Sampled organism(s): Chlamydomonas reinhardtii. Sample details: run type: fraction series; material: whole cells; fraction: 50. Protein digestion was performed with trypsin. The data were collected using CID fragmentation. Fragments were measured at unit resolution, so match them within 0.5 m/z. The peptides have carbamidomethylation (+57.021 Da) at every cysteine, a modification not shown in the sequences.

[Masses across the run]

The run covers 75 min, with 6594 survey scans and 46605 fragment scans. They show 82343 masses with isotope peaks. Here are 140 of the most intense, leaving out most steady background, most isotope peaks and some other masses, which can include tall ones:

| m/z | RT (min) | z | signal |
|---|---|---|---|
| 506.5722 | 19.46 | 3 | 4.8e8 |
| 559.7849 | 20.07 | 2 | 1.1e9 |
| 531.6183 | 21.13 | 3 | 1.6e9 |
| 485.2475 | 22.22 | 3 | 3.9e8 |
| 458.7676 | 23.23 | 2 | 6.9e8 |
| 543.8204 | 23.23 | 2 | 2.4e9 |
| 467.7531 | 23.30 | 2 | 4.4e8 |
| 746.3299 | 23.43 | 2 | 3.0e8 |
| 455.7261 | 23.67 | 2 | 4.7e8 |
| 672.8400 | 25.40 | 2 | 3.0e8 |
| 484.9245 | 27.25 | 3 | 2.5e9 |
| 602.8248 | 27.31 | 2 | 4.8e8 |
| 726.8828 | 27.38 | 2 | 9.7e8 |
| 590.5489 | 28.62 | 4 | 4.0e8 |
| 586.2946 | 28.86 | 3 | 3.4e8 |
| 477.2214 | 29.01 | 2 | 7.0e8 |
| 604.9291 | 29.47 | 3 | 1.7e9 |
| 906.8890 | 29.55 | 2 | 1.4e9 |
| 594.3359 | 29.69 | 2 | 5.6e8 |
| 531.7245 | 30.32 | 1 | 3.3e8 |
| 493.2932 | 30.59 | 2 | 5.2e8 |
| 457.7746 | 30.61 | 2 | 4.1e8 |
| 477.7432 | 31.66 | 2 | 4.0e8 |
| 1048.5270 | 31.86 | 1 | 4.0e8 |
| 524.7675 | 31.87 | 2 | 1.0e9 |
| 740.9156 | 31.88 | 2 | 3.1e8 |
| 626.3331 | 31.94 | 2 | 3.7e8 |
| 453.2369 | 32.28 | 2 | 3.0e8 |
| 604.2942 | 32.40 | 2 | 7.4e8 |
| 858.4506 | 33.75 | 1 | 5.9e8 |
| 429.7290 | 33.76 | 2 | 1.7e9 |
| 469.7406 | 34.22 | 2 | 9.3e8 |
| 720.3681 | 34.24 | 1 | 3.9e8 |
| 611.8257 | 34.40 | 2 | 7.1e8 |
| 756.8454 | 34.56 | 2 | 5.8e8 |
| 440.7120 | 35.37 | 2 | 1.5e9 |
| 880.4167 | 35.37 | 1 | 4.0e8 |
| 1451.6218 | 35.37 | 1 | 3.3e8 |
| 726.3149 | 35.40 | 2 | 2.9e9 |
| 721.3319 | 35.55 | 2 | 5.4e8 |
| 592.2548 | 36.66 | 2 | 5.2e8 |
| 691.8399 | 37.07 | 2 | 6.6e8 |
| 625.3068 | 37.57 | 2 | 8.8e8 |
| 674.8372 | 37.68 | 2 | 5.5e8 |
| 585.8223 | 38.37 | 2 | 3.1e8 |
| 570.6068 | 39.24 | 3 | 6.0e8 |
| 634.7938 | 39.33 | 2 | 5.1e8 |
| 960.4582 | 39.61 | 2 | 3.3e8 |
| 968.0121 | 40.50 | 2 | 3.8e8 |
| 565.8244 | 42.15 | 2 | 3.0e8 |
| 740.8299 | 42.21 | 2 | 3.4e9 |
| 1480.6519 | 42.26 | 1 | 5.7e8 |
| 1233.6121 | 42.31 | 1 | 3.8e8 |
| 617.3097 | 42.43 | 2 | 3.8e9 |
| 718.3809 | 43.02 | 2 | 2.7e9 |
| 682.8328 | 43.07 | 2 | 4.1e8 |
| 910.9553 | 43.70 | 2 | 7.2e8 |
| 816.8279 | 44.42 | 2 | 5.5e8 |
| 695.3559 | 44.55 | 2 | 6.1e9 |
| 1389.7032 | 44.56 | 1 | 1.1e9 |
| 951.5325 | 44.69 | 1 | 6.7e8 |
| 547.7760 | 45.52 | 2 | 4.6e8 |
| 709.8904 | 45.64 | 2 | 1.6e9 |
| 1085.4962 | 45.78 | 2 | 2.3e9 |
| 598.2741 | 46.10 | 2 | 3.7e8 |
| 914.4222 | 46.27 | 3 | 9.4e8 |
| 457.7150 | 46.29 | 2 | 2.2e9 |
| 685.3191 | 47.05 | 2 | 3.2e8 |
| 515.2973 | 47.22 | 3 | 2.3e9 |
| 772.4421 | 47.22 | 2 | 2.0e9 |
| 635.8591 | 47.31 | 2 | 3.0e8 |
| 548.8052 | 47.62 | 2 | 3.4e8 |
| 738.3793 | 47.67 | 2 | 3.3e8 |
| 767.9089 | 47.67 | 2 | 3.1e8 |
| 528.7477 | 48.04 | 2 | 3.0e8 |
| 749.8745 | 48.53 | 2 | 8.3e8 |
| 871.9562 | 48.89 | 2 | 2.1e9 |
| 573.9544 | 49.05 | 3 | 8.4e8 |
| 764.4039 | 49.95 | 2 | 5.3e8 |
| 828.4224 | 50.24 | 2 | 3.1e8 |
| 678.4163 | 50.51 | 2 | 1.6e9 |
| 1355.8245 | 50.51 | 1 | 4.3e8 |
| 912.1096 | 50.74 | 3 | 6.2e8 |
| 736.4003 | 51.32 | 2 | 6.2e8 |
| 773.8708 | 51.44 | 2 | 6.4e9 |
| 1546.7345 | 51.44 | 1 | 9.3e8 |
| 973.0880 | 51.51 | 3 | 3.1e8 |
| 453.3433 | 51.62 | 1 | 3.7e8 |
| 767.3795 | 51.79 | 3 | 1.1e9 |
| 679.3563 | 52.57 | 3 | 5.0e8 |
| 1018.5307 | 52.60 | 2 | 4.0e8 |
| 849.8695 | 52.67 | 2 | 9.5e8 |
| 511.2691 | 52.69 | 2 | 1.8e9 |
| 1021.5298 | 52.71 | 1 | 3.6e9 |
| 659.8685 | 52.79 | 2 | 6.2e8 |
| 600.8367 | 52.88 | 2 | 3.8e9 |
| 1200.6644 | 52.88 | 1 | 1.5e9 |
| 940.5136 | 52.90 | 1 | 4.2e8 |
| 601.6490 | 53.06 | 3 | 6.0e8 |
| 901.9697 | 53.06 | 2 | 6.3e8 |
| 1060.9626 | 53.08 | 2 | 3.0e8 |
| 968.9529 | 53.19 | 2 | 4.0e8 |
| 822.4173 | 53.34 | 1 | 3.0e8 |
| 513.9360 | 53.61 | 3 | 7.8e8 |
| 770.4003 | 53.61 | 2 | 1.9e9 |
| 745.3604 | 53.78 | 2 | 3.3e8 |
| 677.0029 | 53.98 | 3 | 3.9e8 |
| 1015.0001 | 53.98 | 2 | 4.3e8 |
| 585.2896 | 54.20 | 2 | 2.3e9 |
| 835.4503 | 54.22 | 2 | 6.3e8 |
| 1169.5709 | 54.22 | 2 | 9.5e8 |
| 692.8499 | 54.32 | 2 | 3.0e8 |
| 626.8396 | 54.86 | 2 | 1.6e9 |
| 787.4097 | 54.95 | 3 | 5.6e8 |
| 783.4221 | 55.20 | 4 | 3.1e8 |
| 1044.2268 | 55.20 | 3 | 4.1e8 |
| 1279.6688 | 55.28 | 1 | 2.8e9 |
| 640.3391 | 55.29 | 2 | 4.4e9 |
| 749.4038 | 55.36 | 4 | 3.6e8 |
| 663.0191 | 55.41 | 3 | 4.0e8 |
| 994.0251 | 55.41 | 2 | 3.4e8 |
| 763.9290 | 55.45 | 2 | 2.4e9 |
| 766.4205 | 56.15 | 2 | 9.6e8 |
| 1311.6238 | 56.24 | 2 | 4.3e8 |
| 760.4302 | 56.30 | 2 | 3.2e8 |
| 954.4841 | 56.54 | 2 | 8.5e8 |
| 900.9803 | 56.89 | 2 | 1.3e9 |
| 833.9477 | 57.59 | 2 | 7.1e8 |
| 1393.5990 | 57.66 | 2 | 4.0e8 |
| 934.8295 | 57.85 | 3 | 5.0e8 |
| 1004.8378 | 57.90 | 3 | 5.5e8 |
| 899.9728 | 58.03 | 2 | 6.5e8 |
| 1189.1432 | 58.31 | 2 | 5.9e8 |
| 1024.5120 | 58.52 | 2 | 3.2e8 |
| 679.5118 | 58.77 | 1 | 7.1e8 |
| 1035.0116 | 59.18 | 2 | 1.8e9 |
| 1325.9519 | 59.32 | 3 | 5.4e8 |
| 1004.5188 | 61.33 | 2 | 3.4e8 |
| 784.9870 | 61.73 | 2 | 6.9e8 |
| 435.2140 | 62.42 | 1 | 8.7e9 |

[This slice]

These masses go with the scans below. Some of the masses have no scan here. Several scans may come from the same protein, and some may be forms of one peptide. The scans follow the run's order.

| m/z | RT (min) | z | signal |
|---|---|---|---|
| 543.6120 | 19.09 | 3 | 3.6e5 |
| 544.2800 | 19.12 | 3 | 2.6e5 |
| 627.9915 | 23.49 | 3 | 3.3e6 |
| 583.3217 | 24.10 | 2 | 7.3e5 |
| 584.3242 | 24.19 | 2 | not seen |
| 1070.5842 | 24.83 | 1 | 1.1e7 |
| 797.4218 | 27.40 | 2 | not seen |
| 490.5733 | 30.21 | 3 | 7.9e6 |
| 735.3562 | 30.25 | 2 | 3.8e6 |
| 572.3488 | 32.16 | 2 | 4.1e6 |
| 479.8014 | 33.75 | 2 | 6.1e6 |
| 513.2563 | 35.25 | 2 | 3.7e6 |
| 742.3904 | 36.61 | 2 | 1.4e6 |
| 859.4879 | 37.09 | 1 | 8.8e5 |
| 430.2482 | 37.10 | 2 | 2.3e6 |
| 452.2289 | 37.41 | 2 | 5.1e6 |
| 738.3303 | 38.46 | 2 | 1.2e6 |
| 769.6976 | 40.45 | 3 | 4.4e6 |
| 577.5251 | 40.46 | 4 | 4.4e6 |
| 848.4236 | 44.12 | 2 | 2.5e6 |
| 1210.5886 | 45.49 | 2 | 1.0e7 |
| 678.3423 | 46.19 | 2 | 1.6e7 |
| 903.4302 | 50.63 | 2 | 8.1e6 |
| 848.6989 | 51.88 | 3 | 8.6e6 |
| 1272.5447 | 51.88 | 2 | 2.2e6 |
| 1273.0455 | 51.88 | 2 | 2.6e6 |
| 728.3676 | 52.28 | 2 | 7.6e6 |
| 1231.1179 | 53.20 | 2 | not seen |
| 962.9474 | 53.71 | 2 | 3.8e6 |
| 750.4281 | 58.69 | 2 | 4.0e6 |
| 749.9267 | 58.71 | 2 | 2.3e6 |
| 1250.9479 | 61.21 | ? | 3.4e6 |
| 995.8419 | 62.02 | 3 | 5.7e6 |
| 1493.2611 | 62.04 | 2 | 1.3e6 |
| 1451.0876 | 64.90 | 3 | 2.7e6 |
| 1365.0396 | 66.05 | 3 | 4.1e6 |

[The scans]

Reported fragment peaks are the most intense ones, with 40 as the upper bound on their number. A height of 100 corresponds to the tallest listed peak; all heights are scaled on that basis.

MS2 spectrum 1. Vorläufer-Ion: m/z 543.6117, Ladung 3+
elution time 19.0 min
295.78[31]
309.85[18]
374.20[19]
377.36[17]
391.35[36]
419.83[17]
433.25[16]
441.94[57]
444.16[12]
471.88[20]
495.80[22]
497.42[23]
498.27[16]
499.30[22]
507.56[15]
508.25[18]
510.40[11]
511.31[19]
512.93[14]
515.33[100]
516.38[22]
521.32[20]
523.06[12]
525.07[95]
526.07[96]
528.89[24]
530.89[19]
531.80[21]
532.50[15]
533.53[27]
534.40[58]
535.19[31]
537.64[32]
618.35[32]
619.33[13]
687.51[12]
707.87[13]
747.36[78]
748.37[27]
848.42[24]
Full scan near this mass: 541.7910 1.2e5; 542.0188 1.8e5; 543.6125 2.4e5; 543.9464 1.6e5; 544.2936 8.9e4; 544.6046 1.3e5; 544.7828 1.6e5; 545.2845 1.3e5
Labelled peaks: 521.32 y4, 747.36 y6 +PE, 374.20 y6 2+, 848.42 y7 +T, 618.35 b5, 309.85 b5 2+, 391.35 b6 2+ +Y, 441.94 b7 2+ +T, 537.64 precursor-H2O 3+, 619.33 b5 iso1, 748.37 y6 iso1
Candidate: LRNPHYTPELCTK (confidence 65%)
Protein: Dynein axonemal heavy chain 7 (CHLRE_02g141606v5, A0A2K3E486), if the peptide is right

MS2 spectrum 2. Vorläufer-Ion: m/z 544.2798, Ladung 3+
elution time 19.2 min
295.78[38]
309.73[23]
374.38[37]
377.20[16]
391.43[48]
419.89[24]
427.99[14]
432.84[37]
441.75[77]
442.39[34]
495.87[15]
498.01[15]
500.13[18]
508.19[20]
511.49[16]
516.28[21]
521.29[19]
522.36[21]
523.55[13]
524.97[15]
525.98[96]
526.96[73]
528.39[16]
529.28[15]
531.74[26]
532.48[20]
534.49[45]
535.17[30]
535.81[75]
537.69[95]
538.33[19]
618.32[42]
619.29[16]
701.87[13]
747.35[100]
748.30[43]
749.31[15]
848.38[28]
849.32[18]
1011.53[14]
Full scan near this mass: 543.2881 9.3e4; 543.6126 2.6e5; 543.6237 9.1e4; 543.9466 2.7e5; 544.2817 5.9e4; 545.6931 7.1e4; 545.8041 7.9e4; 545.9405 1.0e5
Labelled peaks: 521.29 y4, 747.35 y6 +PE, 374.38 y6 2+, 848.38 y7 +T, 1011.53 y8 +Y, 618.32 b5, 309.73 b5 2+, 391.43 b6 2+ +Y, 441.75 b7 2+ +T, 432.84 b7-H2O 2+, 537.69 precursor-H2O 3+, 619.29 b5 iso1, 748.30 y6 iso1, 849.32 y7 iso1
Candidate: LRNPHYTPELCTK via the M+2 peak (confidence 70%)
Protein: Dynein axonemal heavy chain 7 (CHLRE_02g141606v5, A0A2K3E486), if the peptide is right

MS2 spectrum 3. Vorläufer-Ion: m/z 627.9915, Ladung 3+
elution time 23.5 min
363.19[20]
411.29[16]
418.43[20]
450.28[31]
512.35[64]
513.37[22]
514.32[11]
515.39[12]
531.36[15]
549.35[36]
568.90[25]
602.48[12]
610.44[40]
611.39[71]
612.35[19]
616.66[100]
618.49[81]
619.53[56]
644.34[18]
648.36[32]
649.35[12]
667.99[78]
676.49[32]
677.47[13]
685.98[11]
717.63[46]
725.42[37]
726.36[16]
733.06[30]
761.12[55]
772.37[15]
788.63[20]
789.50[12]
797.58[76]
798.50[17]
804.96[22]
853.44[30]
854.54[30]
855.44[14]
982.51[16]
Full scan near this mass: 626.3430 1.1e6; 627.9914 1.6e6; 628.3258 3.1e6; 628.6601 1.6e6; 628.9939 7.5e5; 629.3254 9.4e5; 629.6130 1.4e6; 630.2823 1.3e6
Labelled peaks: 411.29 y3 +HVR, 512.35 y4 +T, 611.39 y5 +V, 725.42 y6 +N, 363.19 y6 2+, 853.44 y7 +Q, 982.51 y8 +E, 676.49 y11 2+ +LQQ, 733.06 y12 2+ +L, 797.58 y13 2+ +E, 531.36 b4, 644.34 b5 +L, 772.37 b6 +Q, 515.39 b8 2+ +QE, 685.98 b11 2+ +QNV, 804.96 b13 2+ +TH, 854.54 b14 2+ +V, 788.63 y13-H2O 2+, 513.37 y4 iso1, 612.35 y5 iso1, 726.36 y6 iso1
Candidate: CKELLQQEQNVTHVR (confidence 99%)
Protein: Serine/threonine-protein phosphatase (CHLRE_09g391023v5, A0A2K3DE67)

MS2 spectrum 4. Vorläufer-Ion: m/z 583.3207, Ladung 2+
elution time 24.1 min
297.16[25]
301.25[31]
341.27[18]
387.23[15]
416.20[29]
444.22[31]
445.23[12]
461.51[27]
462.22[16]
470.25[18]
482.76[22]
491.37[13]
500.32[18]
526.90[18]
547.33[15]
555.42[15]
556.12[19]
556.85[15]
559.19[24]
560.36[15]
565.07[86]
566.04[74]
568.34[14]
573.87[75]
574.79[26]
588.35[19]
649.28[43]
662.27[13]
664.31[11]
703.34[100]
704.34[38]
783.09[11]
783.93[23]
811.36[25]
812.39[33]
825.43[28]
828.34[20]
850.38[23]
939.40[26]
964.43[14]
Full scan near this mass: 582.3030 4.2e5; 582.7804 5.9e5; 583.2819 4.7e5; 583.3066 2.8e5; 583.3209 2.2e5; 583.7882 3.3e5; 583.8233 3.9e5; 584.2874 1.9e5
Labelled peaks: 341.27 y3 +PPK, 664.31 y6 +DHA, 811.36 y7 +F, 939.40 y8 +Q, 470.25 y8 2+, 526.90 y9 2+ +I, 825.43 b7, 573.87 precursor-H2O 2+
Candidate: IIQFDHAPPK (confidence 99%)
Protein: Serine/threonine-protein phosphatase (CHLRE_09g391023v5, A0A2K3DE67)

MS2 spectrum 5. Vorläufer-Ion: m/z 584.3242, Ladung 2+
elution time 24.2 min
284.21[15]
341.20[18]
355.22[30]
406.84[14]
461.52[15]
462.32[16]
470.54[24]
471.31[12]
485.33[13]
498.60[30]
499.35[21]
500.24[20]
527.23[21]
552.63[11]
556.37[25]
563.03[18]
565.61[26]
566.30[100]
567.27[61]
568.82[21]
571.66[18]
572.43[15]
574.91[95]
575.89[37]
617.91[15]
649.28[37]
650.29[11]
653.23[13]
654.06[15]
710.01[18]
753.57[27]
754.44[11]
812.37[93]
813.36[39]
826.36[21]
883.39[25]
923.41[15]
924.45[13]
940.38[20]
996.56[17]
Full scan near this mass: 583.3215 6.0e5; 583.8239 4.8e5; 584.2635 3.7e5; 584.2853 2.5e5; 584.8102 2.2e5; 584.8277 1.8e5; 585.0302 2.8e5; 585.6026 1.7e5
Labelled peaks: 341.20 y3 +PPK, 470.54 y8 2+, 355.22 b3 +IIQ, 485.33 b4-NH3
Candidate: IIQFDHAPPK via the M+2 peak (confidence 75%)
Protein: Serine/threonine-protein phosphatase (CHLRE_09g391023v5, A0A2K3DE67), if the peptide is right

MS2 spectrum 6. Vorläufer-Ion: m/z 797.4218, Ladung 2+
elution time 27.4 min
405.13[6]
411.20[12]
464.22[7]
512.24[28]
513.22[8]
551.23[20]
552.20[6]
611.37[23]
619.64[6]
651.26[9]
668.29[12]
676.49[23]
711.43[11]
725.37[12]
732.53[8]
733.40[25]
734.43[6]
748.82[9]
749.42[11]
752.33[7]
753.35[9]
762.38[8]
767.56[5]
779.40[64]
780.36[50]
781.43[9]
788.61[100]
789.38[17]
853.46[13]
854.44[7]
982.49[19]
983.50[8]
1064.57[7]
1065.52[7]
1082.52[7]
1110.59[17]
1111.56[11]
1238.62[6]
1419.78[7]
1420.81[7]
Against scan 3, this peptide measures about 288.12 Da lighter. Recurring here: that scan's y3, y4, y5, y6, y7, y8, y11 2+ and y12 2+.
Labelled peaks: 411.20 y3 +HVR, 512.24 y4 +T, 611.37 y5 +V, 725.37 y6 +N, 853.46 y7 +Q, 982.49 y8 +E, 1110.59 y9 +Q, 1238.62 y10 +Q, 676.49 y11 2+ +L, 733.40 y12 2+ +L, 983.50 b8, 1082.52 b9 +V, 1419.78 b12 +THV, 1064.57 b9-H2O, 1065.52 b9-NH3, 788.61 precursor-H2O 2+, 513.22 y4 iso1, 854.44 y7 iso1, 1111.56 y9 iso1, 1420.81 b12 iso1
Candidate: ELLQQEQNVTHVR (confidence 99%)
Protein: Serine/threonine-protein phosphatase (CHLRE_09g391023v5, A0A2K3DE67)

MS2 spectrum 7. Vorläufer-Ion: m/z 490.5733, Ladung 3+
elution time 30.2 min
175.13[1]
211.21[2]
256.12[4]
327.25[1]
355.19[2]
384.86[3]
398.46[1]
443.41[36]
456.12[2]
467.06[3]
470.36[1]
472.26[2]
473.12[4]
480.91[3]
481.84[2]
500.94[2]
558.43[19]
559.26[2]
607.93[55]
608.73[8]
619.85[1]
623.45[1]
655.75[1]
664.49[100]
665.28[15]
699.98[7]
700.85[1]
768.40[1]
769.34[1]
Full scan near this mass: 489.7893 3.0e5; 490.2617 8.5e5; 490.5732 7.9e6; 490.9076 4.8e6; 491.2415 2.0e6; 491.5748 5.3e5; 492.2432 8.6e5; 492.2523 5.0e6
Labelled peaks: 558.43 y9 2+, 607.93 y10 2+ +V, 664.49 y11 2+ +I, 443.41 y11 3+, 699.98 y12 2+ +A, 467.06 y12 3+, 256.12 b3 +AAI
Candidate: AAIVDIDENMNHK (confidence 99%)
Protein: Serine/threonine-protein phosphatase (CHLRE_09g391023v5, A0A2K3DE67)

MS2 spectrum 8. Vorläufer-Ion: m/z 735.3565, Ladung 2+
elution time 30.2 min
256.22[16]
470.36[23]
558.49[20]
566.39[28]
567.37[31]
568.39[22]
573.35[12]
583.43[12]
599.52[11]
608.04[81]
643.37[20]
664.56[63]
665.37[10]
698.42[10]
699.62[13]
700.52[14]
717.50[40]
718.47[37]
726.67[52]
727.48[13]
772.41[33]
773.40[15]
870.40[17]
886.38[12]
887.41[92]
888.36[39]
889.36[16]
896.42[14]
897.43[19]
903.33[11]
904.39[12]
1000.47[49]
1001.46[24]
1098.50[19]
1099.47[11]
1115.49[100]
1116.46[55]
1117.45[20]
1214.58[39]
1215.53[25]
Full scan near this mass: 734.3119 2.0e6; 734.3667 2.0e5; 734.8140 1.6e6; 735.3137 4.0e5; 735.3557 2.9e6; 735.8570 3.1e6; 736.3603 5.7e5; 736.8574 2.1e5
The same neutral mass as scan 7, at another charge and at about the same time. The peaks in common include scan 7's b3, y9 2+, y10 2+ and y11 2+.
Labelled peaks: 643.37 y5, 772.41 y6 +E, 887.41 y7 +D, 1000.47 y8 +I, 1115.49 y9 +D, 558.49 y9 2+, 1214.58 y10 +V, 608.04 y10 2+, 664.56 y11 2+ +I, 256.22 b3 +AAI, 470.36 b5 +VD, 583.43 b6 +I, 698.42 b7 +D, 870.40 y7-NH3, 1098.50 y9-NH3, 726.67 precursor-H2O 2+, 773.40 y6 iso1, 888.36 y7 iso1, 1001.46 y8 iso1, 1099.47 y9-NH3 iso1, 1116.46 y9 iso1, 1215.53 y10 iso1
Candidate: AAIVDIDENMNHK (confidence 99%)
Protein: Serine/threonine-protein phosphatase (CHLRE_09g391023v5, A0A2K3DE67)

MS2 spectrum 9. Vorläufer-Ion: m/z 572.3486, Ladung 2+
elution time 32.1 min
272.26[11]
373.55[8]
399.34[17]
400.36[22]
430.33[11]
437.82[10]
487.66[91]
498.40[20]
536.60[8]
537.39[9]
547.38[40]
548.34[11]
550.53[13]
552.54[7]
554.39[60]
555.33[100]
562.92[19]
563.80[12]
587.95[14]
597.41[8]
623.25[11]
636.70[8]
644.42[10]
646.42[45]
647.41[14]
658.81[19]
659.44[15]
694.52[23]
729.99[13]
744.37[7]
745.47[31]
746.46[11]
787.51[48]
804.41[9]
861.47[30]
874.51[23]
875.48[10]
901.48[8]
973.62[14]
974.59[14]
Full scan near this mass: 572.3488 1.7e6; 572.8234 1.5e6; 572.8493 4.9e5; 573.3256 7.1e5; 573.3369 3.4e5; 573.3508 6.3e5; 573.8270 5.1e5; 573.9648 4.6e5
Labelled peaks: 272.26 y2 +PR, 400.36 y3 +K, 547.38 y4 +F, 646.42 y5 +V, 745.47 y6 +V, 373.55 y6 2+, 874.51 y7 +E, 437.82 y7 2+, 973.62 y8 +V, 487.66 y8 2+, 399.34 b4, 498.40 b5 +V, 597.41 b6 +V, 744.37 b7 +F, 548.34 y4 iso1, 647.41 y5 iso1, 746.46 y6 iso1, 875.48 y7 iso1
Candidate: AVVEVVFKPR (confidence 99%)
Protein: Exoribonuclease phosphorolytic domain-containing protein (CHLRE_14g624500v5, A0A2K3CY88)

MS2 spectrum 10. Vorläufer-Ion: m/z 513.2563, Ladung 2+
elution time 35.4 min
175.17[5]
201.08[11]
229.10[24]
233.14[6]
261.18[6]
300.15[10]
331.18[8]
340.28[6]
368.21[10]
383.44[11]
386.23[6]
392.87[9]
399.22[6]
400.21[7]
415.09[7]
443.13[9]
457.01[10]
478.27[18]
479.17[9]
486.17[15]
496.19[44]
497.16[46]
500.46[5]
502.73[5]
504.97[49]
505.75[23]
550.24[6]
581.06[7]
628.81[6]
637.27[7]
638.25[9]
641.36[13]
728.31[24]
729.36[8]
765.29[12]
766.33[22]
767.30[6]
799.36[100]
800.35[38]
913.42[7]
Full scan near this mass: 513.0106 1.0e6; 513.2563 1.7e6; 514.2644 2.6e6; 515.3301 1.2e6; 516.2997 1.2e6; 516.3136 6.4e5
Labelled peaks: none
Candidate: unidentified

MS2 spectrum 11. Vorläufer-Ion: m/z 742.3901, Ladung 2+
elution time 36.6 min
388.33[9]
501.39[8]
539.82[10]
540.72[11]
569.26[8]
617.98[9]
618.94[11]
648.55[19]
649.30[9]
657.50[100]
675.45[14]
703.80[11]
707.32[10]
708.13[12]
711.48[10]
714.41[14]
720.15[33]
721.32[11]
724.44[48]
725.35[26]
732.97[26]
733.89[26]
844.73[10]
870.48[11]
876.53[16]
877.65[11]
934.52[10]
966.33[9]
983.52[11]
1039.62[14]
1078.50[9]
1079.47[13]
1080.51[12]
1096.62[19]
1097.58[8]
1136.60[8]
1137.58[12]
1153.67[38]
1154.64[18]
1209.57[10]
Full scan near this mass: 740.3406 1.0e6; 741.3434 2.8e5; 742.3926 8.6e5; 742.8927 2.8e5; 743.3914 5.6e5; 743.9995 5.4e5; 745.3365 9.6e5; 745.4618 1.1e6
Labelled peaks: 388.33 y3 +IKK, 501.39 y4 +I, 648.55 y5 +F, 876.53 y7 +NN, 1039.62 y8 +Y, 1096.62 y9 +G, 1153.67 y10 +G, 657.50 y11 2+ +C, 983.52 b9, 1209.57 b11 +II, 1136.60 y10-NH3, 966.33 b9-NH3, 1078.50 b10-H2O, 1079.47 b10-NH3, 877.65 y7 iso1, 1097.58 y9 iso1, 1154.64 y10 iso1
Candidate: GLCGGYNNFIIKK (confidence 99%)
Protein: ATP synthase gamma chain, chloroplastic (ATPC, P12113)

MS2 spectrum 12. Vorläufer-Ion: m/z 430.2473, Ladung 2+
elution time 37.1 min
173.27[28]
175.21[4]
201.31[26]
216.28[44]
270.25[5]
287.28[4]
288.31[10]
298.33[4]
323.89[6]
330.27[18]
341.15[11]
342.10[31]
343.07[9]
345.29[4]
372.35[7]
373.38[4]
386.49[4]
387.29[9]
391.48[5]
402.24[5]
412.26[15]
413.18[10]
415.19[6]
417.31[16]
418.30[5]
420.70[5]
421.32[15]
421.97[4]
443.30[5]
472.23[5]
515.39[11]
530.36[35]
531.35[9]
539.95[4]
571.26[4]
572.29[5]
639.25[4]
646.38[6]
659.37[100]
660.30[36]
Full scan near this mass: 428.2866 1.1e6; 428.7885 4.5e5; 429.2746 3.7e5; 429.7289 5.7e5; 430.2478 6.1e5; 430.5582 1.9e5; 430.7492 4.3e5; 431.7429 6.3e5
Labelled peaks: 175.21 y1 +R, 288.31 y2 +I, 417.31 y3 +E, 530.36 y4 +L, 659.37 y5 +E, 201.31 b2 +SL, 330.27 b3 +E, 443.30 b4 +L, 572.29 b5 +E, 270.25 y2-H2O, 173.27 a2, 421.32 precursor-H2O 2+, 418.30 y3 iso1, 531.35 y4 iso1, 660.30 y5 iso1
Candidate: SLELEIR (confidence 98%)
Protein: Exoribonuclease phosphorolytic domain-containing protein (CHLRE_14g624500v5, A0A2K3CY88)

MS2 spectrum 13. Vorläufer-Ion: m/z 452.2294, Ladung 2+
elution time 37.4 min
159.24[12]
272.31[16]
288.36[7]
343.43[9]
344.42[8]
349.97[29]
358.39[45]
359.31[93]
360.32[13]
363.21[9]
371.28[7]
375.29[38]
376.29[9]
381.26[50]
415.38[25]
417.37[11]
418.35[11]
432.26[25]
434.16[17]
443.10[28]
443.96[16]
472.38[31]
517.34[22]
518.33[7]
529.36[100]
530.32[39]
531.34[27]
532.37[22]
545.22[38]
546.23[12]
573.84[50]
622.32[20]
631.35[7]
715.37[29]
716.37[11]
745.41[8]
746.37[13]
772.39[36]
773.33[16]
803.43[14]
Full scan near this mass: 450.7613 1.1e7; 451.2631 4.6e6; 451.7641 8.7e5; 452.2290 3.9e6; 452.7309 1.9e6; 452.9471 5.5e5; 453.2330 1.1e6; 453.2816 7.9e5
Labelled peaks: 272.31 y2 +PR, 359.31 y3 +S, 472.38 y4 +I, 529.36 y5 +G, 715.37 y6 +W, 358.39 y6 2+, 772.39 y7 +G, 375.29 b3 +MGW, 432.26 b4 +G, 545.22 b5 +I, 159.24 immonium W, 360.32 y3 iso1, 376.29 b3 iso1, 530.32 y5 iso1, 546.23 b5 iso1, 716.37 y6 iso1, 773.33 y7 iso1
Candidate: MGWGISPR (confidence 99%)
Protein: Serine/threonine-protein phosphatase (CHLRE_09g391023v5, A0A2K3DE67)

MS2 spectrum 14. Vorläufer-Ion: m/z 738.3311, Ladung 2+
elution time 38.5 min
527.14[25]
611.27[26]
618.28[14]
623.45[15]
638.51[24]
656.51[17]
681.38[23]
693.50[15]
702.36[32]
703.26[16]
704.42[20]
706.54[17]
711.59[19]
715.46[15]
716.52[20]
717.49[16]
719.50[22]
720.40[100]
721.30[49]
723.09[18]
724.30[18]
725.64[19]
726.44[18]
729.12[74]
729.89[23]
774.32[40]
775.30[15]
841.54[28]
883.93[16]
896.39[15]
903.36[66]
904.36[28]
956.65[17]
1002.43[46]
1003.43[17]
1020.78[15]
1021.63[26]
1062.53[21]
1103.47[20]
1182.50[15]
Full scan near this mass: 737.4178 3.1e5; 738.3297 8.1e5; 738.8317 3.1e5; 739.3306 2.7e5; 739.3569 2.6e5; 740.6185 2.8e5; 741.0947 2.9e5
Labelled peaks: 611.27 y5, 774.32 y6 +Y, 903.36 y7 +E, 1002.43 y8 +V, 1103.47 y9 +T, 702.36 b7, 1182.50 b11, 729.12 precursor-H2O 2+, 703.26 b7 iso1, 775.30 y6 iso1, 904.36 y7 iso1, 1003.43 y8 iso1
Candidate: LGDSTVEYSDDFK (confidence 99%)
Protein: Dynein axonemal heavy chain 7 (CHLRE_02g141606v5, A0A2K3E486)

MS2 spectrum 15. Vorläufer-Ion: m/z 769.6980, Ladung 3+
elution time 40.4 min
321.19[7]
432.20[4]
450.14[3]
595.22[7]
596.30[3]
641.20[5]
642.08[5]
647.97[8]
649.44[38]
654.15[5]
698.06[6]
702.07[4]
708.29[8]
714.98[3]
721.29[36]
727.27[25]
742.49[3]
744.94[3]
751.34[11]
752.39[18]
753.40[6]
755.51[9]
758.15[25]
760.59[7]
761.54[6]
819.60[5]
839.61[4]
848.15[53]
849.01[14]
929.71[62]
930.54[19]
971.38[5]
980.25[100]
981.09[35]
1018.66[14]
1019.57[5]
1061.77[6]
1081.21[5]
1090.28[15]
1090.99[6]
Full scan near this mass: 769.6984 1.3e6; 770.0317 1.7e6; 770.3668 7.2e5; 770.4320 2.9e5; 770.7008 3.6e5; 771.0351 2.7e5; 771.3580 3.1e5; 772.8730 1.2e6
Labelled peaks: 641.20 y11 2+, 698.06 y12 2+ +I, 755.51 y13 2+ +D, 819.60 y14 2+ +Q, 848.15 y15 2+ +G, 929.71 y16 2+ +Y, 980.25 y17 2+ +T, 1061.77 y18 2+ +Y, 708.29 y18 3+, 1090.28 y19 2+ +G, 727.27 y19 3+, 450.14 b5, 721.29 b20 3+, 649.44 y6-H2O, 432.20 b5-H2O, 595.22 b6-H2O, 321.19 a4, 596.30 b6-H2O iso1
Candidate: GAGYTYGQDISEHFNHVNGLK (confidence 99%)
Protein: Serine/threonine-protein phosphatase (CHLRE_09g391023v5, A0A2K3DE67)

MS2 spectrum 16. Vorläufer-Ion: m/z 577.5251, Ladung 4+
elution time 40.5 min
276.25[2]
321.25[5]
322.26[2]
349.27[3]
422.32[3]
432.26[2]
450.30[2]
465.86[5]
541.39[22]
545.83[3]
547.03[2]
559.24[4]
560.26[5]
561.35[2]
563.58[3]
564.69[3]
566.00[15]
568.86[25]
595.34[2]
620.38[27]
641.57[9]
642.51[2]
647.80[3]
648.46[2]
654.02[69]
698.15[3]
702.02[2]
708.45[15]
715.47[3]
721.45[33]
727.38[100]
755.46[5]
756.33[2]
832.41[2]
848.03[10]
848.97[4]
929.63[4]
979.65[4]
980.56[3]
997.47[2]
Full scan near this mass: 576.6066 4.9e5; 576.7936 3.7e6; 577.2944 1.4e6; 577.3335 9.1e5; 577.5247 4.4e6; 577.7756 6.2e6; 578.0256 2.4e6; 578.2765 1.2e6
Same neutral mass as scan 15, in a different charge state and at about the same time. The peaks in common include scan 15's b5, y11 2+, y12 2+, y15 2+, y16 2+, y18 3+ and y19 3+.
Labelled peaks: 641.57 y11 2+, 698.15 y12 2+ +I, 848.03 y15 2+ +GQD, 566.00 y15 3+, 929.63 y16 2+ +Y, 654.02 y17 3+ +T, 708.45 y18 3+ +Y, 727.38 y19 3+ +G, 349.27 b4, 450.30 b5 +T, 620.38 y16 3+ or b17-H2O 3+
Candidate: GAGYTYGQDISEHFNHVNGLK (confidence 99%)
Protein: Serine/threonine-protein phosphatase (CHLRE_09g391023v5, A0A2K3DE67)

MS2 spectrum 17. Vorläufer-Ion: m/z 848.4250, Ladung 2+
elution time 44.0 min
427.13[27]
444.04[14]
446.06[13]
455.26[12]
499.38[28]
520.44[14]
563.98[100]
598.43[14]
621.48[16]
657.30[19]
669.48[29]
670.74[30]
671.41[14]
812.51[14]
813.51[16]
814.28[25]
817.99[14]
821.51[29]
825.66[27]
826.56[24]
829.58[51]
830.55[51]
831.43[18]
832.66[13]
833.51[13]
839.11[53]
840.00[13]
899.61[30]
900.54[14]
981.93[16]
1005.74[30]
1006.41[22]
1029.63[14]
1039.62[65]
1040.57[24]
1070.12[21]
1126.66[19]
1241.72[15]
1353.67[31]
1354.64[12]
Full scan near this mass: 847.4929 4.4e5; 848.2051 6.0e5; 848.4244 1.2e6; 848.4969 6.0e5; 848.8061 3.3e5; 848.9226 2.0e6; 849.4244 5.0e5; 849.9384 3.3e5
Labelled peaks: 499.38 y4, 598.43 y5 +V, 669.48 y6 +A, 829.58 y7 +C, 1039.62 y9 +PL, 520.44 y9 2+, 1126.66 y10 +S, 563.98 y10 2+, 1241.72 y11 +D, 621.48 y11 2+, 670.74 y12 2+ +V, 455.26 b4, 657.30 b6 +DS, 1353.67 b12, 812.51 y7-NH3, 427.13 a4, 839.11 precursor-H2O 2+, 1040.57 y9 iso1, 1354.64 b12 iso1
Candidate: (pyro)-QEDVDSPLCAVRPVK (confidence 99%)
Protein: ATP synthase gamma chain, chloroplastic (ATPC, P12113)

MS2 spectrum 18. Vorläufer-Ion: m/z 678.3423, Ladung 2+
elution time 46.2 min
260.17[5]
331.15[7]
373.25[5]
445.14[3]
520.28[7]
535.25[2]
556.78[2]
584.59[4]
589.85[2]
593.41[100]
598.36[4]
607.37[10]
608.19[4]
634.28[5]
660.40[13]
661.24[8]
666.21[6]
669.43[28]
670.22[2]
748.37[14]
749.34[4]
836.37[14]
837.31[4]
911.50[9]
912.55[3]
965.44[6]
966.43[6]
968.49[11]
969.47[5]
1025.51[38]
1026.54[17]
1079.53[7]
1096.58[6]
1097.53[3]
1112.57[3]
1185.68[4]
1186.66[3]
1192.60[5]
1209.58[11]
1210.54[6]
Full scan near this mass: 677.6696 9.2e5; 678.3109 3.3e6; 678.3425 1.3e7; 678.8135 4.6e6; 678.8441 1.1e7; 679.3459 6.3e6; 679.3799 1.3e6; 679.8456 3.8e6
Against scan 11, this peptide measures about 128.10 Da lighter. Recurring here: that scan's b11. Moved by the same mass: scan 11's y3 to 260.17 (y2 here), y4 to 373.25 (y3 here), y5 to 520.28 (y4 here), y7 to 748.37 (y6 here), y8 to 911.50 (y7 here).
Labelled peaks: 260.17 y2 +IK, 373.25 y3 +I, 520.28 y4 +F, 634.28 y5 +N, 748.37 y6 +N, 911.50 y7 +Y, 968.49 y8 +G, 1025.51 y9 +G, 1185.68 y10 +C, 593.41 y10 2+, 331.15 b3 +GLC, 445.14 b5 +GG, 608.19 b6 +Y, 836.37 b8 +NN, 1096.58 b10 +FI, 1209.58 b11 +I, 965.44 b9-H2O, 1079.53 b10-NH3, 1192.60 b11-NH3, 669.43 precursor-H2O 2+, 749.34 y6 iso1, 837.31 b8 iso1, 912.55 y7 iso1, 969.47 y8 iso1, 1026.54 y9 iso1, 1097.53 b10 iso1, 1186.66 y10 iso1, 1210.54 b11 iso1
Candidate: GLCGGYNNFIIK (confidence 99%)
Protein: ATP synthase gamma chain, chloroplastic (ATPC, P12113)

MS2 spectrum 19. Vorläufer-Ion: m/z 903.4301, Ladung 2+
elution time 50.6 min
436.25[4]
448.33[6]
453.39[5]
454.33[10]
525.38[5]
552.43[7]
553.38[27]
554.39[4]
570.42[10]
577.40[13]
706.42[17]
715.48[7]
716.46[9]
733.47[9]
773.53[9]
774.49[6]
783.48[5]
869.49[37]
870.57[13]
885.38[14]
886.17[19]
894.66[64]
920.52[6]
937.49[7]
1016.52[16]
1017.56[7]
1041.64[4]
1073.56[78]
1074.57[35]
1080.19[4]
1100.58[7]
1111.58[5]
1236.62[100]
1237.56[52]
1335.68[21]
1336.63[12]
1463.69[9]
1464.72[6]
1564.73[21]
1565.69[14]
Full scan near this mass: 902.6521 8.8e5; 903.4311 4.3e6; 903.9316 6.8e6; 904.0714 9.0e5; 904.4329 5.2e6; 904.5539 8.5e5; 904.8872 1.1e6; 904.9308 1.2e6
Labelled peaks: 448.33 y3 +CLR, 577.40 y4 +E, 706.42 y5 +E, 869.49 y6 +Y, 1016.52 y7 +F, 1073.56 y8 +G, 1236.62 y9 +Y, 1335.68 y10 +V, 1463.69 y11 +Q, 1564.73 y12 +T, 570.42 b5, 733.47 b6 +Y, 937.49 b8 +GF, 1100.58 b9 +Y, 453.39 b4-H2O, 454.33 b4-NH3, 552.43 b5-H2O, 553.38 b5-NH3, 715.48 b6-H2O, 716.46 b6-NH3, 773.53 b7-NH3, 920.52 b8-NH3, 894.66 precursor-H2O 2+, 554.39 b5-NH3 iso1, 870.57 y6 iso1, 1017.56 y7 iso1, 1074.57 y8 iso1, 1237.56 y9 iso1, 1336.63 y10 iso1, 1464.72 y11 iso1, 1565.69 y12 iso1
Candidate: QITQVYGFYEECLR (confidence 99%)
Protein: Serine/threonine-protein phosphatase (CHLRE_09g391023v5, A0A2K3DE67)

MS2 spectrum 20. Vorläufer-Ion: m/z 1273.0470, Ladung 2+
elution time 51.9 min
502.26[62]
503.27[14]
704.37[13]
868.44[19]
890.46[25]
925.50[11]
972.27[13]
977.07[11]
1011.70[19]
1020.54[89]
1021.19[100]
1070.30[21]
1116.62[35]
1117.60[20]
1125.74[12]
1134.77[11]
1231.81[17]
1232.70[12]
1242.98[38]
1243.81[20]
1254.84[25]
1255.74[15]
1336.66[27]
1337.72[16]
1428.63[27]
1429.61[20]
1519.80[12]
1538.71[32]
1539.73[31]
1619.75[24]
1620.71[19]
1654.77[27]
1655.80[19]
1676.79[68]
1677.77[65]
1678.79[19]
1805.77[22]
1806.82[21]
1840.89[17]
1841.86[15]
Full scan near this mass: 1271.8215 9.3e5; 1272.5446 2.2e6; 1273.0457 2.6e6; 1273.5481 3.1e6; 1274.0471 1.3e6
Labelled peaks: 502.26 y4, 704.37 y6 +SD, 890.46 y7 +W, 1116.62 y9 +LL, 1231.81 y10 +D, 1619.75 y13 +PMC, 1676.79 y14 +G, 1805.77 y15 +E, 972.27 y16 2+ +H, 1020.54 y17 2+ +P, 1070.30 y18 2+ +V, 1134.77 y19 2+ +E, 868.44 b7, 925.50 b8 +G, 1428.63 b12, 1654.77 b14 +LL, 1840.89 b15 +W, 1011.70 y17-H2O 2+, 1125.74 y19-H2O 2+, 503.27 y4 iso1, 1117.60 y9 iso1, 1232.70 y10 iso1, 1429.61 b12 iso1, 1620.71 y13 iso1, 1655.80 b14 iso1, 1677.77 y14 iso1, 1806.82 y15 iso1, 1841.86 b15 iso1
Candidate: FEEVPHEGPMCDLLWSDPDDR via the M+1 peak (confidence 99%)
Protein: Serine/threonine-protein phosphatase (CHLRE_09g391023v5, A0A2K3DE67)

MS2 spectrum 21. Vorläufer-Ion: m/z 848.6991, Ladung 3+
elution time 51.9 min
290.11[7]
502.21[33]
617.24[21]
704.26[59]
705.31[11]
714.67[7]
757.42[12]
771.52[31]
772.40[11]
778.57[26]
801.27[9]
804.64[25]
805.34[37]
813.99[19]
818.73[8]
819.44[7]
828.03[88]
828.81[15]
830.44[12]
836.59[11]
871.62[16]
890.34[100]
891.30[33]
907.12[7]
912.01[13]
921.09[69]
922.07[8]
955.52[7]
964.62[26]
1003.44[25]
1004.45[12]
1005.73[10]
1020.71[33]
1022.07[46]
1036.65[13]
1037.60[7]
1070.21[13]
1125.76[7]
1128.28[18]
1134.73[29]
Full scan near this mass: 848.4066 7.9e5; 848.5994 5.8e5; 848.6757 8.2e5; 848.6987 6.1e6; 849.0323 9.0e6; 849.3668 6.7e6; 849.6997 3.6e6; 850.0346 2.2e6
Labelled peaks: 290.11 y2 +DR, 502.21 y4 +PD, 617.24 y5 +D, 704.26 y6 +S, 890.34 y7 +W, 1003.44 y8 +L, 1020.71 y17 2+, 1134.73 y19 2+ +EV, 714.67 b12 2+, 771.52 b13 2+ +L, 828.03 b14 2+ +L, 921.09 b15 2+ +W, 964.62 b16 2+ +S, 1022.07 b17 2+ +D, 1128.28 b19 2+ +PD, 818.73 b14-H2O 2+, 912.01 b15-H2O 2+, 955.52 b16-H2O 2+, 1070.21 y18 2+ or b18 2+, 705.31 y6 iso1, 891.30 y7 iso1
Candidate: FEEVPHEGPMCDLLWSDPDDR (confidence 99%)
Protein: Serine/threonine-protein phosphatase (CHLRE_09g391023v5, A0A2K3DE67)

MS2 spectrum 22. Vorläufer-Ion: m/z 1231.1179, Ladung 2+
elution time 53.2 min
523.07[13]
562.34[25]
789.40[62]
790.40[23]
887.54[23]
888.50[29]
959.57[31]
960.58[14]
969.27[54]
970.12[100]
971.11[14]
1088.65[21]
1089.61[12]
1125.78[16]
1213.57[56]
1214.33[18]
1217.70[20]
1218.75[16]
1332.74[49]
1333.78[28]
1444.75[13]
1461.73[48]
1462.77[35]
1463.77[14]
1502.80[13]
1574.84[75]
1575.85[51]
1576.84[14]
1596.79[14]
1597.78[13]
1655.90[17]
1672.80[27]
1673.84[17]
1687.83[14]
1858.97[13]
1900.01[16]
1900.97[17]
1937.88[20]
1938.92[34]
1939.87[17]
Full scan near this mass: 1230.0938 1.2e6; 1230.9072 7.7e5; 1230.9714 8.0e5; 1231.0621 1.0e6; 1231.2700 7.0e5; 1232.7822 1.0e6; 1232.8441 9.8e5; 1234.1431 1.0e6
Labelled peaks: 562.34 y5, 789.40 y7 +NI, 888.50 y8 +V, 959.57 y9 +A, 1088.65 y10 +E, 1217.70 y11 +E, 1332.74 y12 +D, 1461.73 y13 +E, 1574.84 y14 +L, 1687.83 y15 +I, 1858.97 y17 +GN, 887.54 b9, 1502.80 b14, 1672.80 b16 +AV, 1900.01 b18 +NI, 1444.75 y13-NH3, 790.40 y7 iso1, 960.58 y9 iso1, 1089.61 y10 iso1, 1218.75 y11 iso1, 1333.78 y12 iso1, 1462.77 y13 iso1, 1575.85 y14 iso1, 1673.84 b16 iso1, 1900.97 b18 iso1
Candidate: VLSSSEGNILEDEEAVNILQSSK (confidence 99%)
Protein: Dynein axonemal heavy chain 7 (CHLRE_02g141606v5, A0A2K3E486)

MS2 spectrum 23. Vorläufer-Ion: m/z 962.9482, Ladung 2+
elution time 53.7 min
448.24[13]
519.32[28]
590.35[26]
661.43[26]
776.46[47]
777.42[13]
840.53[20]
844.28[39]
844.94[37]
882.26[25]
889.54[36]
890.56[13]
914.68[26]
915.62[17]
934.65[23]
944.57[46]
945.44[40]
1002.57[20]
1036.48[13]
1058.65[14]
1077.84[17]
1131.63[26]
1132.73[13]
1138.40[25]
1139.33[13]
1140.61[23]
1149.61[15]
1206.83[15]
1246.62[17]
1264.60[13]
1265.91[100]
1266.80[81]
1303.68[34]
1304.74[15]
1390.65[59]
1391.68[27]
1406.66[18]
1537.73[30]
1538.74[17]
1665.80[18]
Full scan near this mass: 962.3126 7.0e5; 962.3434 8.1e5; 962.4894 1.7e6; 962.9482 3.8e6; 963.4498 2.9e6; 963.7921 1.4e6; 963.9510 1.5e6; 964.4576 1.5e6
Labelled peaks: 448.24 y3 +LCR, 519.32 y4 +A, 590.35 y5 +A, 661.43 y6 +A, 776.46 y7 +D, 889.54 y8 +L, 1002.57 y9 +L, 1131.63 y10 +E, 1246.62 y11 +D, 1303.68 y12 +G, 1390.65 y13 +S, 1537.73 y14 +F, 1665.80 y16 +GA, 1036.48 b10, 1149.61 b11 +L, 1264.60 b12 +D, 1406.66 b14 +AA, 777.42 y7 iso1, 890.56 y8 iso1, 1132.73 y10 iso1, 1304.74 y12 iso1, 1391.68 y13 iso1, 1538.74 y14 iso1
Candidate: CVGAFSGDELLDAAALCR (confidence 99%)
Protein: Exoribonuclease phosphorolytic domain-containing protein (CHLRE_14g624500v5, A0A2K3CY88)

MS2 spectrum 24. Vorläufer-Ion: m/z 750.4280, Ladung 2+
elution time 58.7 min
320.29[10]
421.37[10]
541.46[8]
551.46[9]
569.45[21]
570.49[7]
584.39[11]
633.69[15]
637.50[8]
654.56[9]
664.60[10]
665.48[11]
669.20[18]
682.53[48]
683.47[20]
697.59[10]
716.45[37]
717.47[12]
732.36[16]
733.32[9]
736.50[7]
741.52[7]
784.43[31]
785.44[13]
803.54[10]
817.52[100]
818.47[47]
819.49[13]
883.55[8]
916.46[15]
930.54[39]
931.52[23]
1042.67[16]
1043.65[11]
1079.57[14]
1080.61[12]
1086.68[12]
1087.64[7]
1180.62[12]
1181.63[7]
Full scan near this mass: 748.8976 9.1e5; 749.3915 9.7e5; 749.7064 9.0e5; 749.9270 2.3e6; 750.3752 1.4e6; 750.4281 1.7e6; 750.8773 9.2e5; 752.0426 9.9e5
Labelled peaks: 817.52 y7, 930.54 y8 +I, 1086.68 y10 +GV, 569.45 b6, 682.53 b7 +I, 551.46 b6-H2O, 664.60 b7-H2O, 541.46 a6, 570.49 b6 iso1, 683.47 b7 iso1, 818.47 y7 iso1, 931.52 y8 iso1, 1087.64 y10 iso1
Candidate: GILEGVIPLGMFPR via the M+1 peak (confidence 90%)
Protein: Exoribonuclease phosphorolytic domain-containing protein (CHLRE_14g624500v5, A0A2K3CY88)

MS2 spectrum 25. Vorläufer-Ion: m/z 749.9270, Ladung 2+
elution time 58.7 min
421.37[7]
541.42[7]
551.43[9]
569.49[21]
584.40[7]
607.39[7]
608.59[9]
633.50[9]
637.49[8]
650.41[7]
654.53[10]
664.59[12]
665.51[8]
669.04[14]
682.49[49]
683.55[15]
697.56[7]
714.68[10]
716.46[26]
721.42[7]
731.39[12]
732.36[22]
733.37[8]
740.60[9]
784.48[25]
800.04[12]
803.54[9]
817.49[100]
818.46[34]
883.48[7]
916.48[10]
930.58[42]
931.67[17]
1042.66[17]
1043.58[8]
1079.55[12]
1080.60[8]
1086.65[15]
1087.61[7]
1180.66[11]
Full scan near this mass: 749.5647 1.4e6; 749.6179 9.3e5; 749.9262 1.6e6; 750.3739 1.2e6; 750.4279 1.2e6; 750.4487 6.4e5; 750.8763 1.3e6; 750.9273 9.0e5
Labelled peaks: 607.39 y5, 817.49 y7 +PL, 930.58 y8 +I, 1086.65 y10 +GV, 608.59 y11 2+ +E, 721.42 y13 2+ +IL, 569.49 b6, 682.49 b7 +I, 551.43 b6-H2O, 541.42 a6, 683.55 b7 iso1, 818.46 y7 iso1, 931.67 y8 iso1, 1087.61 y10 iso1
Candidate: GILEGVIPLGMFPR (confidence 99%)
Protein: Exoribonuclease phosphorolytic domain-containing protein (CHLRE_14g624500v5, A0A2K3CY88)

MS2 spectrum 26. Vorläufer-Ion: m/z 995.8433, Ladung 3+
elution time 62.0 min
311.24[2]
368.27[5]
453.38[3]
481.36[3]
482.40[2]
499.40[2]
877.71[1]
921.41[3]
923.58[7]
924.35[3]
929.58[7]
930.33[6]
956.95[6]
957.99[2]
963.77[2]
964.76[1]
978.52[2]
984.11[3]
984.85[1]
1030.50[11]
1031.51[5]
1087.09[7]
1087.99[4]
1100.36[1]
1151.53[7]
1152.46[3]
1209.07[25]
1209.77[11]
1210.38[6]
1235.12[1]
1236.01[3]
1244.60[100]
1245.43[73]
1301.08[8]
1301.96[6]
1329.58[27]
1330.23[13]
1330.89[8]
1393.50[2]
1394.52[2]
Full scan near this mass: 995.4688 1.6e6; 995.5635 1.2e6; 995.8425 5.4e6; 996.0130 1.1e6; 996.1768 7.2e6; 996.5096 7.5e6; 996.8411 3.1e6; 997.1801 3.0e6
Labelled peaks: 921.41 y16 2+, 956.95 y17 2+ +A, 1030.50 y18 2+ +F, 1151.53 y20 2+ +EI, 1209.07 y21 2+ +D, 1244.60 y22 2+ +A, 1301.08 y23 2+ +I, 1329.58 y24 2+ +G, 311.24 b3-H2O, 368.27 b4-H2O, 481.36 b5-H2O
Candidate: EAQGIADEIFASFIAQESDKVELVFTK (confidence 90%)
Protein: ATP synthase gamma chain, chloroplastic (ATPC, P12113)

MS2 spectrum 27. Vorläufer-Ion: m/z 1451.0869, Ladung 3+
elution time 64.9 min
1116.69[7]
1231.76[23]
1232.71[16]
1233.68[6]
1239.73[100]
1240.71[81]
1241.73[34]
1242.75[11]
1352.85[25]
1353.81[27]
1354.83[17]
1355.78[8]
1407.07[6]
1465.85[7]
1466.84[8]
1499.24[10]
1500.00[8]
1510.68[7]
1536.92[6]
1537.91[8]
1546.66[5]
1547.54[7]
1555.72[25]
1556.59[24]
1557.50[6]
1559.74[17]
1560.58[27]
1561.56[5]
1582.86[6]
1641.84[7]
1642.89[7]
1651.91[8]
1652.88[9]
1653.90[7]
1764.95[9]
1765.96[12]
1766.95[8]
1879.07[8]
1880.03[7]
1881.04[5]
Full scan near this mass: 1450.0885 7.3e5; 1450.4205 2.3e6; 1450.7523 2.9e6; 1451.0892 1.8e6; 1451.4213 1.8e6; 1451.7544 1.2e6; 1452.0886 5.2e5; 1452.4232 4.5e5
Labelled peaks: 1239.73 y10, 1352.85 y11 +L, 1465.85 y12 +L, 1536.92 y13 +A, 1651.91 y14 +D, 1764.95 y15 +L, 1559.74 y27 2+, 1116.69 b10, 1231.76 b11 +D, 1641.84 b15, 1499.24 b27 2+, 1555.72 b28 2+ +L, 1232.71 b11 iso1, 1240.71 y10 iso1, 1466.84 y12 iso1, 1642.89 b15 iso1, 1652.88 y14 iso1
Candidate: EKTTIETEALDPSLIFEQEPAQILDALLPLYMSSCLLR via the M+3 peak (confidence 70%); or EKTTIETEALDPSLIFEQ(deam)EPAQILDALLPLYMSSCLLR via the M+2 peak (confidence 10%); or EKTTIETEALDPSLIFEQEPAQ(deam)ILDALLPLYMSSCLLR via the M+2 peak (confidence 10%)
The 1 Da shift has two readings: isotope or deamidation.
Protein: ATP synthase gamma chain, chloroplastic (ATPC, P12113)

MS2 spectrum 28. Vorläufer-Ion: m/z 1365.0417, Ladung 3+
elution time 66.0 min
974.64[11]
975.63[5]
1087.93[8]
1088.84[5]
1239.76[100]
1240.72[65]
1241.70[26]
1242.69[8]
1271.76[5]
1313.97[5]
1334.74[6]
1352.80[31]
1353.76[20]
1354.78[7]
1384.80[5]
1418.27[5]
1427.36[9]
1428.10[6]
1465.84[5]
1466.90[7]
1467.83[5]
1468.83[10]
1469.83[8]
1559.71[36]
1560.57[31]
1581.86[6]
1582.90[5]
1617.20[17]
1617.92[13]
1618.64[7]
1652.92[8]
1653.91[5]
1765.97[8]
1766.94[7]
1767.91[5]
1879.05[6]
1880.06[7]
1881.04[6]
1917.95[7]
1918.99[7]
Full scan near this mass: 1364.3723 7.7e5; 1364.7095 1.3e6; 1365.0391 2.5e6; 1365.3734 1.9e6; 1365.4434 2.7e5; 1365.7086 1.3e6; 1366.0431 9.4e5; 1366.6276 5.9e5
Labelled peaks: 1239.76 y10, 1352.80 y11 +L, 1465.84 y12 +L, 1087.93 y19 2+, 1559.71 y27 2+, 1617.20 y28 2+ +D, 974.64 b9, 1271.76 b12 +PSL, 1384.80 b13 +I, 1917.95 b17, 1313.97 b24 2+, 1765.97 b32 2+, 1334.74 y11-H2O, 975.63 b9 iso1, 1240.72 y10 iso1, 1353.76 y11 iso1, 1918.99 b17 iso1
Candidate: TTIETEALDPSLIFEQEPAQILDALLPLYMSSCLLR via the M+2 peak (confidence 75%); or TTIETEALDPSLIFEQEPAQ(deam)ILDALLPLYMSSCLLR via the M+1 peak (confidence 10%)
The 1 Da shift has two readings: isotope or deamidation.
Protein: ATP synthase gamma chain, chloroplastic (ATPC, P12113)

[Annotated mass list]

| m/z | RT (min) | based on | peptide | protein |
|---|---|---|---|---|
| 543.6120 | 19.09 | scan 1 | LRNPHYTPELCTK (uncertain) | Dynein axonemal heavy chain 7 (A0A2K3E486), if the peptide is right |
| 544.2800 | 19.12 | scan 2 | LRNPHYTPELCTK via the M+2 peak (uncertain) | Dynein axonemal heavy chain 7 (A0A2K3E486), if the peptide is right |
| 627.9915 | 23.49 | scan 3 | CKELLQQEQNVTHVR | Serine/threonine-protein phosphatase (A0A2K3DE67) |
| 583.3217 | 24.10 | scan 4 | IIQFDHAPPK | Serine/threonine-protein phosphatase (A0A2K3DE67) |
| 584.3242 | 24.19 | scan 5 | IIQFDHAPPK via the M+2 peak (uncertain) | Serine/threonine-protein phosphatase (A0A2K3DE67), if the peptide is right |
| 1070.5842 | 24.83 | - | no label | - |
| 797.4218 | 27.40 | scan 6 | ELLQQEQNVTHVR | Serine/threonine-protein phosphatase (A0A2K3DE67) |
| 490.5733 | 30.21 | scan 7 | AAIVDIDENMNHK | Serine/threonine-protein phosphatase (A0A2K3DE67) |
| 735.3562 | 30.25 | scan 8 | AAIVDIDENMNHK | Serine/threonine-protein phosphatase (A0A2K3DE67) |
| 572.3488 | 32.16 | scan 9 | AVVEVVFKPR | Exoribonuclease phosphorolytic domain-containing protein (A0A2K3CY88) |
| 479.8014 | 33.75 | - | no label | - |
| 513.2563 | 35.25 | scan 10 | no label | - |
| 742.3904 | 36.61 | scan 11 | GLCGGYNNFIIKK | ATPC |
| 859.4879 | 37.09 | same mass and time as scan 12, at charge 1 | SLELEIR | Exoribonuclease phosphorolytic domain-containing protein (A0A2K3CY88) |
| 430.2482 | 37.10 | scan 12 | SLELEIR | Exoribonuclease phosphorolytic domain-containing protein (A0A2K3CY88) |
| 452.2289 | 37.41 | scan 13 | MGWGISPR | Serine/threonine-protein phosphatase (A0A2K3DE67) |
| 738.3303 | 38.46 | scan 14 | LGDSTVEYSDDFK | Dynein axonemal heavy chain 7 (A0A2K3E486) |
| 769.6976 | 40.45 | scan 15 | GAGYTYGQDISEHFNHVNGLK | Serine/threonine-protein phosphatase (A0A2K3DE67) |
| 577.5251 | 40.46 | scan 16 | GAGYTYGQDISEHFNHVNGLK | Serine/threonine-protein phosphatase (A0A2K3DE67) |
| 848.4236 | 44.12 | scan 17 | (pyro)-QEDVDSPLCAVRPVK | ATPC |
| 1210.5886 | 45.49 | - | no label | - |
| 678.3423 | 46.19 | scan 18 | GLCGGYNNFIIK | ATPC |
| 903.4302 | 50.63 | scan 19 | QITQVYGFYEECLR | Serine/threonine-protein phosphatase (A0A2K3DE67) |
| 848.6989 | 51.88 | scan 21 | FEEVPHEGPMCDLLWSDPDDR | Serine/threonine-protein phosphatase (A0A2K3DE67) |
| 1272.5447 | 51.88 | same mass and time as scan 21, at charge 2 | FEEVPHEGPMCDLLWSDPDDR | Serine/threonine-protein phosphatase (A0A2K3DE67) |
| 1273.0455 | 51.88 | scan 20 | FEEVPHEGPMCDLLWSDPDDR via the M+1 peak | Serine/threonine-protein phosphatase (A0A2K3DE67) |
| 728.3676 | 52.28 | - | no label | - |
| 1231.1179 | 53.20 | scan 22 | VLSSSEGNILEDEEAVNILQSSK | Dynein axonemal heavy chain 7 (A0A2K3E486) |
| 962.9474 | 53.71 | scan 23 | CVGAFSGDELLDAAALCR | Exoribonuclease phosphorolytic domain-containing protein (A0A2K3CY88) |
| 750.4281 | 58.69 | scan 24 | GILEGVIPLGMFPR via the M+1 peak | Exoribonuclease phosphorolytic domain-containing protein (A0A2K3CY88) |
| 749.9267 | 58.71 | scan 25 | GILEGVIPLGMFPR | Exoribonuclease phosphorolytic domain-containing protein (A0A2K3CY88) |
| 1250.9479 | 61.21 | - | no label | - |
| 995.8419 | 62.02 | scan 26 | EAQGIADEIFASFIAQESDKVELVFTK | ATPC |
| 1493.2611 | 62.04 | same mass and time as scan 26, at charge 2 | EAQGIADEIFASFIAQESDKVELVFTK | ATPC |
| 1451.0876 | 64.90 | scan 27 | EKTTIETEALDPSLIFEQEPAQILDALLPLYMSSCLLR via the M+3 peak (uncertain) | ATPC |
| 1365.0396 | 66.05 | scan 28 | TTIETEALDPSLIFEQEPAQILDALLPLYMSSCLLR via the M+2 peak (uncertain) | ATPC |

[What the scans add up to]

- Scans 3, 4, 6, 7, 8, 13, 15, 16, 19, 20 and 21: 8 peptides of Serine/threonine-protein phosphatase (CHLRE_09g391023v5, A0A2K3DE67). These scans cover residues 39-53, 126-139, 190-239 and 277-299 of its 315 residues. Scan 5 may belong here too.
- Scans 9, 12, 23, 24 and 25: 4 peptides of Exoribonuclease phosphorolytic domain-containing protein (CHLRE_14g624500v5, A0A2K3CY88). These scans cover residues 69-78, 88-108 and 222-239 of its 263 residues.
- Scans 11, 17, 18, 26, 27 and 28: 6 peptides of ATP synthase gamma chain, chloroplastic (ATPC, P12113). These scans cover residues 95-109, 121-133, 183-209 and 262-299 of its 358 residues.
- Scans 14 and 22: 2 peptides of Dynein axonemal heavy chain 7 (CHLRE_02g141606v5, A0A2K3E486). These scans cover residues 3191-3203 and 3279-3301 of its 4152 residues. Scans 1 and 2 may belong here too.